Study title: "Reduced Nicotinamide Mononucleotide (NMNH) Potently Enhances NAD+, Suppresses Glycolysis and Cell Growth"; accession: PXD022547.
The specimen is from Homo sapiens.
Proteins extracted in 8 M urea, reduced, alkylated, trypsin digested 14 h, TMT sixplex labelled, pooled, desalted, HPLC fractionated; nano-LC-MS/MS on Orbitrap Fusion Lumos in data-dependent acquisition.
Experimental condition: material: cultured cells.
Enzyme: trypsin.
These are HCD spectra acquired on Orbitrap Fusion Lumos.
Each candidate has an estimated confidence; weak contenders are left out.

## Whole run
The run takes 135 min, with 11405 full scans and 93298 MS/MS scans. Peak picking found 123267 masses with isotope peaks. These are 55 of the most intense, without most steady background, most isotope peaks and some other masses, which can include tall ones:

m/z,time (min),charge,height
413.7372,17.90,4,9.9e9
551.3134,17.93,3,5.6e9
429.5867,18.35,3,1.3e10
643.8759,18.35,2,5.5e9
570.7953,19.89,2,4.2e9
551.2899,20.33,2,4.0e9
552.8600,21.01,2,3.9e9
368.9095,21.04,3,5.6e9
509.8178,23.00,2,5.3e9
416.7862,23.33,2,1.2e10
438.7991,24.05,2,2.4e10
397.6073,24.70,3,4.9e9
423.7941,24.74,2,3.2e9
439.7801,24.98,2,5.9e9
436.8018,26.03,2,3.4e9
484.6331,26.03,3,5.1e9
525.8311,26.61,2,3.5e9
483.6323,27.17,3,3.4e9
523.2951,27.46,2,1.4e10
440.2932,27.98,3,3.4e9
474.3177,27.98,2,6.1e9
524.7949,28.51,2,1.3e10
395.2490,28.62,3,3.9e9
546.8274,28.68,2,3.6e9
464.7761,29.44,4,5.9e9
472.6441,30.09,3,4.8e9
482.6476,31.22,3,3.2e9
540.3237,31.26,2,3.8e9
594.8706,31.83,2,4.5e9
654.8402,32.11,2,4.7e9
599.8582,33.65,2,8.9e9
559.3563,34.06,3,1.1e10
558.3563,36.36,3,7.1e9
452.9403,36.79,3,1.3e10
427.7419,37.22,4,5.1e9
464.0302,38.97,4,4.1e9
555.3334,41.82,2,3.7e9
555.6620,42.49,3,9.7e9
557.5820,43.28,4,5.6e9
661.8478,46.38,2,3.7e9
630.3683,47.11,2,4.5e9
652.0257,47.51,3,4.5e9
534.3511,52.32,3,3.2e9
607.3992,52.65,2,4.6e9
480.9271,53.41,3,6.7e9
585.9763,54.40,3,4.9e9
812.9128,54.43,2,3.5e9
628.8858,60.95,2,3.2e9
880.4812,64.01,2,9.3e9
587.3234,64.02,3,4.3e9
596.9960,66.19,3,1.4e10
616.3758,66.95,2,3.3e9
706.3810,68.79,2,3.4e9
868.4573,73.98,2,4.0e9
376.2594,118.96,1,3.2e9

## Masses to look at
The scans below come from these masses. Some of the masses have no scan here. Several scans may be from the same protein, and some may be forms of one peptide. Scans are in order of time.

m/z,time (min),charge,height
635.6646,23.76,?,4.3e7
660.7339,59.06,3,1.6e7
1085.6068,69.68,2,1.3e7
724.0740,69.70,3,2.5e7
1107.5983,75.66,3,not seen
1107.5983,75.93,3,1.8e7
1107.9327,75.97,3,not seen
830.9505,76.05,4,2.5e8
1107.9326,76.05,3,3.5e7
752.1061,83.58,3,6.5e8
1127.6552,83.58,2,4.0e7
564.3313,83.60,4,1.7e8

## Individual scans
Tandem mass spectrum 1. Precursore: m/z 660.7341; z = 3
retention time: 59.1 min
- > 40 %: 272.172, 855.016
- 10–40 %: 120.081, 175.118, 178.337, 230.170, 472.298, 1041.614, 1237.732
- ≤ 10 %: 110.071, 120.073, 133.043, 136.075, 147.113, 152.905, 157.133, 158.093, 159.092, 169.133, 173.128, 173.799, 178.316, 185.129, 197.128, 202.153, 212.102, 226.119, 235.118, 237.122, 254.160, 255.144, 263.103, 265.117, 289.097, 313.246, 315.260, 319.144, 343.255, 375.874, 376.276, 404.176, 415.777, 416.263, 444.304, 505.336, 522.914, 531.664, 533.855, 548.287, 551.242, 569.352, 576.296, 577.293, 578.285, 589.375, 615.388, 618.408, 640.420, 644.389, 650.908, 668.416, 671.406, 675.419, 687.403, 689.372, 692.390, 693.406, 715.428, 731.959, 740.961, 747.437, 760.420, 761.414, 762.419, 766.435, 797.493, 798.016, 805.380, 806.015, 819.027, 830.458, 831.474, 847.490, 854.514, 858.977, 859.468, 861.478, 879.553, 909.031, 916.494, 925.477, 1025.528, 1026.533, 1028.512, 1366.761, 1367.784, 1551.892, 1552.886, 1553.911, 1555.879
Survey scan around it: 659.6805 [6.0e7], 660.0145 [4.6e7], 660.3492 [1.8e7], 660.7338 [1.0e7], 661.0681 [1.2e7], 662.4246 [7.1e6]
Labelled peaks:
- y1-NH3, 158.09
- internal-PV-CO, 169.13
- y1, 175.12
- internal-PV, 197.13
- whole tag, 230.17
- y2-H2O, 254.16
- y2-NH3, 255.14
- y2, 272.17
- a1, 315.26
- b1, 343.26
- a2, 444.30
- b2, 472.30
- b3, 569.35
- b7^2, 618.41
- a4, 640.42
- b4, 668.42
- b10-H2O^2, 731.96
- b10^2, 740.96
- b11^2, 797.49
- b12^2, 855.02
Call: [TMT6plex]-LEPVPLK[TMT6plex]GTSLDPR (confidence 99%)

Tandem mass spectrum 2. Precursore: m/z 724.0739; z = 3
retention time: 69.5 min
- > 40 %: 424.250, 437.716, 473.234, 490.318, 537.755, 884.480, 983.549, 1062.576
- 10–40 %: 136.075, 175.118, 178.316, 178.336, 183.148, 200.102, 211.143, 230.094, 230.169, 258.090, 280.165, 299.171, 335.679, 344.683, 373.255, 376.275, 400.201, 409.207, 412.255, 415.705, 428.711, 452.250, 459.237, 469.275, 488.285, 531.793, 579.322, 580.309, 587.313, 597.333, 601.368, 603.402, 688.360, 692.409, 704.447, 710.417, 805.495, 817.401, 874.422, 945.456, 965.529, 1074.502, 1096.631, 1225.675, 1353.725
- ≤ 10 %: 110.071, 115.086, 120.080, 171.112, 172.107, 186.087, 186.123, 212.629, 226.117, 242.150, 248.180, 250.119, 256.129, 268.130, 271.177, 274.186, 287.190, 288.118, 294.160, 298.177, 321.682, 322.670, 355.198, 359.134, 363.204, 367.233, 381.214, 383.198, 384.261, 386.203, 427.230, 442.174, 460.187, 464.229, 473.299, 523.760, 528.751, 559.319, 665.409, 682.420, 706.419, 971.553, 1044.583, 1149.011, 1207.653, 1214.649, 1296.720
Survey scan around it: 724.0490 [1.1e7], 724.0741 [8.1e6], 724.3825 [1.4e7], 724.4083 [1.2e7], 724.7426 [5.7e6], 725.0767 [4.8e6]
Labelled peaks:
- a2, 172.11
- internal-GAG, 186.09
- b2, 200.10
- whole tag, 230.17
- internal-LGA, 242.15
- a3, 271.18
- internal-PIS-H2O, 280.17
- internal-PIS, 298.18
- b3, 299.17
- internal-TPC[Carbamidomethyl], 359.13
- y1, 376.28
- a4, 384.26
- b4, 412.26
- b5-NH3, 452.25
- internal-TPC[Carbamidomethyl]T, 460.19
- b5, 469.28
- y2, 490.32
- y7^2, 531.79
- b7-H2O, 579.32
- b7-NH3, 580.31
- b7, 597.33
- y3, 603.40
- a8, 682.42
- b8-H2O, 692.41
- y4, 704.45
- b8, 710.42
- y5, 805.50
- y6, 965.53
- y7, 1062.58
Call: QAVLGAGLPISTPC[Carbamidomethyl]TTINK[TMT6plex] (confidence 99%)

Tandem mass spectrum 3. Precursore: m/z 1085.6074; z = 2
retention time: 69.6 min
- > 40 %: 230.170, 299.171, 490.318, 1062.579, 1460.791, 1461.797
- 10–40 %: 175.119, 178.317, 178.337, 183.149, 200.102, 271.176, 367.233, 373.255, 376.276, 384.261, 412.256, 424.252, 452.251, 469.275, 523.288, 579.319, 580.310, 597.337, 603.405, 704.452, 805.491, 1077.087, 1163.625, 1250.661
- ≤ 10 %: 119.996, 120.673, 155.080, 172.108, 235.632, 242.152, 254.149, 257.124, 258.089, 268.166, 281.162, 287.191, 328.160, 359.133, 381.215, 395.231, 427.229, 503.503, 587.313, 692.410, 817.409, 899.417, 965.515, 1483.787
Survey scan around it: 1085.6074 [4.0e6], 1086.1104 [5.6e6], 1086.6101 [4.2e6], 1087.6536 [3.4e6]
The same neutral mass as scan 2, in a different charge state and at about the same time. The peaks in common include that scan's b7, y1, y2, y3, y4, y5, y6 and y7.
Labelled peaks:
- a2, 172.11
- b2, 200.10
- whole tag, 230.17
- internal-LGA, 242.15
- internal-PC[Carbamidomethyl], 258.09
- internal-GLP, 268.17
- a3, 271.18
- b3-H2O, 281.16
- b3, 299.17
- y1, 376.28
- a4, 384.26
- b4-NH3, 395.23
- b4, 412.26
- b5-NH3, 452.25
- b5, 469.28
- y2, 490.32
- b6-NH3, 523.29
- b7-H2O, 579.32
- b7-NH3, 580.31
- b7, 597.34
- y3, 603.41
- b8-H2O, 692.41
- y4, 704.45
- y5, 805.49
- y6, 965.52
- y7, 1062.58
- precursor-NH3^2, 1077.09
- y8, 1163.63
- y9, 1250.66
- y11, 1460.79
- y11+i, 1461.80
Call: QAVLGAGLPISTPC[Carbamidomethyl]TTINK[TMT6plex] (confidence 99%)

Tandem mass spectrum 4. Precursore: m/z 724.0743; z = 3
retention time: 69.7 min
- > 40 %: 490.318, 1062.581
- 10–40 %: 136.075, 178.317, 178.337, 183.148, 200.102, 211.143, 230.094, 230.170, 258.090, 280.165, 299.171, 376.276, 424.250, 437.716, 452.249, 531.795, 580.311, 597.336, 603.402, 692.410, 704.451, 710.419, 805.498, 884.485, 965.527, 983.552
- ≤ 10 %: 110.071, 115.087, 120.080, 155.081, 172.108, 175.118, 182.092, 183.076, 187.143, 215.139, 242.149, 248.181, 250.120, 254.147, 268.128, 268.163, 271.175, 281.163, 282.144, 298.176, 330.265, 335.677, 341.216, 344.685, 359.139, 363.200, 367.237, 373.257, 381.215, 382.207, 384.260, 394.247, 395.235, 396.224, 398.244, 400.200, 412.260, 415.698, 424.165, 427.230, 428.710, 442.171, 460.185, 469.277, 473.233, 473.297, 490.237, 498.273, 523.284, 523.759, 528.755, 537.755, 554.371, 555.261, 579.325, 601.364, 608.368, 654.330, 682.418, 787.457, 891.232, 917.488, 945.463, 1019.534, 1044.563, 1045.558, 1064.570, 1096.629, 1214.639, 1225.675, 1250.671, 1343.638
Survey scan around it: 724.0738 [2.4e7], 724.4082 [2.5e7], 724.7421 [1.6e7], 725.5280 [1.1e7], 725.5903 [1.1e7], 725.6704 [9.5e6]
The same neutral mass as scan 3, in a different charge state and at about the same time. Shared peaks include that scan's y1, y2, y3, y4, y5, y6, y7 and y9.
Labelled peaks:
- a2, 172.11
- b2-H2O, 182.09
- b2-NH3, 183.08
- internal-LP-CO, 183.15
- internal-TI-CO, 187.14
- b2, 200.10
- internal-LP, 211.14
- internal-TI, 215.14
- internal-PC[Carbamidomethyl]-CO, 230.09
- whole tag, 230.17
- internal-LGA, 242.15
- internal-PC[Carbamidomethyl], 258.09
- a3, 271.18
- internal-PIS-H2O, 280.17
- b3-H2O, 281.16
- b3-NH3, 282.14
- internal-PIS, 298.18
- b3, 299.17
- internal-AVLG, 341.22
- internal-TPC[Carbamidomethyl], 359.14
- y1, 376.28
- a4, 384.26
- b4-H2O, 394.25
- b4, 412.26
- b5-NH3, 452.25
- internal-TPC[Carbamidomethyl]T, 460.19
- b5, 469.28
- y2-NH3, 473.30
- y2, 490.32
- b6-NH3, 523.28
- y7^2, 531.80
- b7-H2O, 579.33
- b7-NH3, 580.31
- b7, 597.34
- y3, 603.40
- b8-H2O, 692.41
- y4, 704.45
- b8, 710.42
- y5, 805.50
- y6, 965.53
- y7-H2O, 1044.56
- y7-NH3, 1045.56
- y7, 1062.58
- y9, 1250.67
Call: QAVLGAGLPISTPC[Carbamidomethyl]TTINK[TMT6plex] (confidence 99%)

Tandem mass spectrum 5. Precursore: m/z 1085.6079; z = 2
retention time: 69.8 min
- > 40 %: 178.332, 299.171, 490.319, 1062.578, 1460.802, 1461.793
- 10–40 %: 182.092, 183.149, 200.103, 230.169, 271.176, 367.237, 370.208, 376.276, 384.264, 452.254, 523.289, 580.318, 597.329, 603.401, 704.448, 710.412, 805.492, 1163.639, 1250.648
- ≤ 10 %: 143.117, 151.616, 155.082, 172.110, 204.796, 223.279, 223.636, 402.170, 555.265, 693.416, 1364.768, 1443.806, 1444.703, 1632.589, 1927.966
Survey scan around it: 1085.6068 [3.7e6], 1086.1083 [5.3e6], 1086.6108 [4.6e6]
The same neutral mass as scan 4, in a different charge state and at about the same time. The peaks in common include that scan's b8, y1, y2, y3, y4, y5, y7 and y9.
Labelled peaks:
- a2, 172.11
- b2-H2O, 182.09
- b2, 200.10
- whole tag, 230.17
- a3, 271.18
- b3, 299.17
- y1, 376.28
- b5-NH3, 452.25
- y2, 490.32
- b6-NH3, 523.29
- b7-NH3, 580.32
- b7, 597.33
- y3, 603.40
- y4, 704.45
- b8, 710.41
- y5, 805.49
- y7, 1062.58
- y8, 1163.64
- y9, 1250.65
- y11, 1460.80
- y11+i, 1461.79
Call: QAVLGAGLPISTPC[Carbamidomethyl]TTINK[TMT6plex] (confidence 99%)

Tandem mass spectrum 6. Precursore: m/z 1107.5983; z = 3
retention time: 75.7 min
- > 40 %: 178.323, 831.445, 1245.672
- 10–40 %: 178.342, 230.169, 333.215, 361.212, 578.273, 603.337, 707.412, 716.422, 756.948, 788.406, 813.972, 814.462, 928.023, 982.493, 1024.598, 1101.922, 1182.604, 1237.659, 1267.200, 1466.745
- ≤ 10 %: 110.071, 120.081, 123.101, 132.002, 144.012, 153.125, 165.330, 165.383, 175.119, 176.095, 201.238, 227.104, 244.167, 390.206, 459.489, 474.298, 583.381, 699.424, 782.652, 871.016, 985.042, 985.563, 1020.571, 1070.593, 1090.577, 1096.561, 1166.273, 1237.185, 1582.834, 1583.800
Labelled peaks:
- imm(H), 110.07
- y1, 175.12
- whole tag, 230.17
- a1, 333.22
- b1, 361.21
- y4, 390.21
- b2, 474.30
- y6, 578.27
- b3, 603.34
- b8^2, 707.41
- b4, 716.42
- b9^2, 756.95
- y8, 788.41
- b10^2, 813.97
- b5, 831.45
- b12^2, 928.02
- y10, 982.49
- b14^2, 985.04
- b15^2, 1020.57
- precursor-NH3^3, 1101.92
- y12, 1182.60
- y23^2, 1245.67
- b20^2, 1267.20
- y16, 1466.75
Call: [TMT6plex]-MLEIDPQK[TMT6plex]VNIN[Deamidated]GGAVSLGHPIGMSGAR (confidence 85%); else [TMT6plex]-MLEIDPQK[TMT6plex]VN[Deamidated]INGGAVSLGHPIGMSGAR (confidence 10%)
The doubt is over which residue is modified.

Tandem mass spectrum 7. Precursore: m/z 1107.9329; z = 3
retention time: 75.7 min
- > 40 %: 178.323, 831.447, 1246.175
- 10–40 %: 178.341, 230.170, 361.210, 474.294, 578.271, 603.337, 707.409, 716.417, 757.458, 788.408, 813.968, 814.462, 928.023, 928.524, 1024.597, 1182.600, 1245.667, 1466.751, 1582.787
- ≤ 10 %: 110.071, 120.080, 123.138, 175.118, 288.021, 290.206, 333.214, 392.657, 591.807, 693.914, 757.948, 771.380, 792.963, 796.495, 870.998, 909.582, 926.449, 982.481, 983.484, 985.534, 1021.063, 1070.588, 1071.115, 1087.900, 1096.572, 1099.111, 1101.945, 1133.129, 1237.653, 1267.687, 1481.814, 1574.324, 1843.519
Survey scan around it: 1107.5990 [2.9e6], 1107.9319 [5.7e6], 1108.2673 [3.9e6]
Labelled peaks:
- imm(H), 110.07
- y1, 175.12
- whole tag, 230.17
- a1, 333.21
- b1, 361.21
- b2, 474.29
- y6, 578.27
- y12^2, 591.81
- b3, 603.34
- b8^2, 707.41
- b4, 716.42
- y8-NH3, 771.38
- y8, 788.41
- b10^2, 813.97
- b10^2+i, 814.46
- b5, 831.45
- b12^2, 928.02
- b12^2+i, 928.52
- y10, 982.48
- y10+i, 983.48
- y12, 1182.60
- y23^2, 1245.67
- y23^2+i, 1246.18
- y16, 1466.75
Call: [TMT6plex]-MLEIDPQK[TMT6plex]VNIN[Deamidated]GGAVSLGHPIGMSGAR picked at isotope +1 (confidence 75%); else [TMT6plex]-MLEIDPQK[TMT6plex]VN[Deamidated]INGGAVSLGHPIGMSGAR picked at isotope +1 (confidence 15%)

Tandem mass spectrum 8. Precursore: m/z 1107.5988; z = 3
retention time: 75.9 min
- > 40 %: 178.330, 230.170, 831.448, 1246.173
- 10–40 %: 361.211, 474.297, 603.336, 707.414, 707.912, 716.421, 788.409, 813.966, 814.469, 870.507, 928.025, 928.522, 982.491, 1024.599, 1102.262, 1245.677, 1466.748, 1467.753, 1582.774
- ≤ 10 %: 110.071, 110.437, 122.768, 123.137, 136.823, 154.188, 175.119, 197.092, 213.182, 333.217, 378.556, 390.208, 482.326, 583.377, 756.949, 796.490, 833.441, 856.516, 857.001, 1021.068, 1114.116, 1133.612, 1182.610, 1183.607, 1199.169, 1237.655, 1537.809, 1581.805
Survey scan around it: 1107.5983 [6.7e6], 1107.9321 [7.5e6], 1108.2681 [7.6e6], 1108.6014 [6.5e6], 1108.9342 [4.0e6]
The same precursor as scan 6 and at about the same time. The peaks in common include that scan's b12^2, y1, y4, y8, y10, y12, y16 and y23^2.
Labelled peaks:
- imm(H), 110.07
- y1, 175.12
- whole tag, 230.17
- a1, 333.22
- b1, 361.21
- y4, 390.21
- b2, 474.30
- internal-PQK[TMT6plex], 583.38
- b3, 603.34
- b8^2, 707.41
- b8^2+i, 707.91
- b4, 716.42
- b9^2, 756.95
- y8, 788.41
- internal-PQK[TMT6plex]VN, 796.49
- b10^2, 813.97
- b5, 831.45
- b11^2, 870.51
- b12^2, 928.03
- b12^2+i, 928.52
- y10, 982.49
- y12, 1182.61
- y12+i, 1183.61
- y23^2, 1245.68
- y16, 1466.75
- y16+i, 1467.75
Call: [TMT6plex]-MLEIDPQK[TMT6plex]VNIN[Deamidated]GGAVSLGHPIGMSGAR (confidence 98%)

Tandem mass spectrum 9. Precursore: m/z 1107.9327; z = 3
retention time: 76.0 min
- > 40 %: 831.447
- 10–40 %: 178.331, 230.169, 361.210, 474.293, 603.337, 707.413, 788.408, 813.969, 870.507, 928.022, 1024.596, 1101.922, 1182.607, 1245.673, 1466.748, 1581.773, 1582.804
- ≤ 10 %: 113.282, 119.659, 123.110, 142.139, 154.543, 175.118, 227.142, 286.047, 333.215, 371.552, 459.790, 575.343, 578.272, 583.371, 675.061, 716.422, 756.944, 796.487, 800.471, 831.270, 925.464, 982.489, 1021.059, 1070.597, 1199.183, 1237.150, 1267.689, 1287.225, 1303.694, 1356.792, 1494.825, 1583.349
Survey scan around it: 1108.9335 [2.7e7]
Labelled peaks:
- y1, 175.12
- whole tag, 230.17
- a1, 333.22
- b1, 361.21
- b2, 474.29
- a3, 575.34
- y6, 578.27
- b3, 603.34
- b8^2, 707.41
- b4, 716.42
- b9^2, 756.94
- y8, 788.41
- internal-PQK[TMT6plex]VN, 796.49
- b10^2, 813.97
- b5, 831.45
- b11^2, 870.51
- y9, 925.46
- b12^2, 928.02
- y10, 982.49
- precursor-NH3^3, 1101.92
- y12, 1182.61
- y23-NH3^2, 1237.15
- y23^2, 1245.67
- y16, 1466.75
- y17, 1581.77
Call: [TMT6plex]-MLEIDPQK[TMT6plex]VNIN[Deamidated]GGAVSLGHPIGMSGAR picked at isotope +1 (confidence 90%)

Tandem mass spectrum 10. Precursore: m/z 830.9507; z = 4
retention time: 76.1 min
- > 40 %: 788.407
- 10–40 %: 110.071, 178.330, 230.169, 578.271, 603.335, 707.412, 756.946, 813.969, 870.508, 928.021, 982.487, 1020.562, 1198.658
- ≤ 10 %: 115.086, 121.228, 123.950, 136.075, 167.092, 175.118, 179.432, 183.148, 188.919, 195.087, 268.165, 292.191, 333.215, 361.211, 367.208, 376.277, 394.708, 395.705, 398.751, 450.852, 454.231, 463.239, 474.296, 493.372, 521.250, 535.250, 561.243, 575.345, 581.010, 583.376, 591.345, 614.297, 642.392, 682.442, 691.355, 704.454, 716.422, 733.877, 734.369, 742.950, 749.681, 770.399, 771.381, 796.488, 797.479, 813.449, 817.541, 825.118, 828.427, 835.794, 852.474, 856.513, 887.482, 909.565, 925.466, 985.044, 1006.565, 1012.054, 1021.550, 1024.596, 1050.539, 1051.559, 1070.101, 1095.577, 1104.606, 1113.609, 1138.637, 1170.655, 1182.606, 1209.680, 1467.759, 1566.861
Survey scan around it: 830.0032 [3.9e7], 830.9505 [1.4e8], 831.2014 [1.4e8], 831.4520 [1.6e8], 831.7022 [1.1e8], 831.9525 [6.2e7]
The same neutral mass as scan 6, in a different charge state and at about the same time. Recurring here: scan 6's b12^2, b14^2, b15^2, y1, y6, y8, y10 and y12.
Labelled peaks:
- imm(H), 110.07
- internal-GH-CO, 167.09
- y1, 175.12
- internal-GH, 195.09
- whole tag, 230.17
- internal-PIG, 268.17
- a1, 333.22
- b1, 361.21
- y8^2, 394.71
- y9-H2O^2, 454.23
- y9^2, 463.24
- b2, 474.30
- y5, 521.25
- y6-NH3, 561.24
- a3, 575.35
- y6, 578.27
- internal-PQK[TMT6plex], 583.38
- b3, 603.34
- internal-PQK[TMT6plex]V, 682.44
- y7, 691.36
- b8^2, 707.41
- b4, 716.42
- y16^2, 733.88
- b9^2, 756.95
- y8-H2O, 770.40
- y8-NH3, 771.38
- y8, 788.41
- internal-PQK[TMT6plex]VN, 796.49
- b10^2, 813.97
- b11^2, 870.51
- internal-PQK[TMT6plex]VNI, 909.57
- y9, 925.47
- b12^2, 928.02
- y10, 982.49
- b14^2, 985.04
- b15-NH3^2, 1012.05
- b15^2, 1020.56
- b16^2, 1070.10
- y11, 1095.58
- b17-H2O^2, 1104.61
- b17^2, 1113.61
- y12, 1182.61
- b19^2, 1198.66
Call: [TMT6plex]-MLEIDPQK[TMT6plex]VNIN[Deamidated]GGAVSLGHPIGMSGAR (confidence 98%)

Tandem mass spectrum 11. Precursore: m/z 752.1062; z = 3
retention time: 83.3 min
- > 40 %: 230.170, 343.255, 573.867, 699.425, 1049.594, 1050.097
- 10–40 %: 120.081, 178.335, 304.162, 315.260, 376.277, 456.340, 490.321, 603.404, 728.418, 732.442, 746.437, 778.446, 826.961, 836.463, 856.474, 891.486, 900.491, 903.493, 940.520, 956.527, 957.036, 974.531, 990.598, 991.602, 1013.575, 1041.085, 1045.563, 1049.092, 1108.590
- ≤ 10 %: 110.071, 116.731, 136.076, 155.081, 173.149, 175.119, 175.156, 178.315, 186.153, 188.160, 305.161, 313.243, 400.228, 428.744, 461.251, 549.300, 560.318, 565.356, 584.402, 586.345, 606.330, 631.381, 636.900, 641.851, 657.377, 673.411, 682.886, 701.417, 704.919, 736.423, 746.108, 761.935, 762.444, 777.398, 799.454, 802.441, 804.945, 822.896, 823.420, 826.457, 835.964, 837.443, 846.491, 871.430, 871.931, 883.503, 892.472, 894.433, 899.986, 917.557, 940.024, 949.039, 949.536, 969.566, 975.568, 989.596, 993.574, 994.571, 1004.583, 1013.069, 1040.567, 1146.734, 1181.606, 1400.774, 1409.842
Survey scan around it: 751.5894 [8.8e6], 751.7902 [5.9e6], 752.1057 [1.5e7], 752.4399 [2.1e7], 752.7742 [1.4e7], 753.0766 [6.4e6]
Labelled peaks:
- imm(F), 120.08
- whole tag, 230.17
- a1, 315.26
- b1, 343.26
- y1, 376.28
- b2, 456.34
- y2, 490.32
- y6-NH3^2, 565.36
- y6^2, 573.87
- b3, 584.40
- y3, 603.40
- b4, 699.43
- y4, 732.44
- precursor-NH3^3, 746.11
- precursor-NH3^3+i, 746.44
- y10-NH3^2, 826.96
- b5, 846.49
- b6, 993.57
- b6+i, 994.57
- y6, 1146.73
Call: [TMT6plex]-LLQDFFNGK[TMT6plex]ELNK[TMT6plex] picked at isotope +1 (confidence 90%)

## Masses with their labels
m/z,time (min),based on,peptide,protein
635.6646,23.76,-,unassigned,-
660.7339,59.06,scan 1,[TMT6plex]-LEPVPLK[TMT6plex]GTSLDPR,FLII
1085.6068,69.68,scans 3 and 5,QAVLGAGLPISTPC[Carbamidomethyl]TTINK[TMT6plex],ACAT1
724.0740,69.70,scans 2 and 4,QAVLGAGLPISTPC[Carbamidomethyl]TTINK[TMT6plex],ACAT1
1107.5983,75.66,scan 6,[TMT6plex]-MLEIDPQK[TMT6plex]VNIN[Deamidated]GGAVSLGHPIGMSGAR (site uncertain),ACAT1
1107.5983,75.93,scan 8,[TMT6plex]-MLEIDPQK[TMT6plex]VNIN[Deamidated]GGAVSLGHPIGMSGAR,ACAT1
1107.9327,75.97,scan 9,[TMT6plex]-MLEIDPQK[TMT6plex]VNIN[Deamidated]GGAVSLGHPIGMSGAR picked at isotope +1,ACAT1
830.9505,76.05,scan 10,[TMT6plex]-MLEIDPQK[TMT6plex]VNIN[Deamidated]GGAVSLGHPIGMSGAR,ACAT1
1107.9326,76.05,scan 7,[TMT6plex]-MLEIDPQK[TMT6plex]VNIN[Deamidated]GGAVSLGHPIGMSGAR picked at isotope +1 (uncertain),ACAT1
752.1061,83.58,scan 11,[TMT6plex]-LLQDFFNGK[TMT6plex]ELNK[TMT6plex] picked at isotope +1,HSPA8 (or a close relative)
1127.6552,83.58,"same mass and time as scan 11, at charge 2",[TMT6plex]-LLQDFFNGK[TMT6plex]ELNK[TMT6plex] picked at isotope +1,HSPA8 (or a close relative)
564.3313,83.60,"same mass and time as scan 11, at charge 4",[TMT6plex]-LLQDFFNGK[TMT6plex]ELNK[TMT6plex] picked at isotope +1,HSPA8 (or a close relative)

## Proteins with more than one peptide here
- Scans 2, 3, 4, 5, 6, 7, 8, 9 and 10: 2 peptides of Acetyl-CoA acetyltransferase, mitochondrial (ACAT1, P24752). These scans cover residues 106-124 and 366-393 of its 427 residues.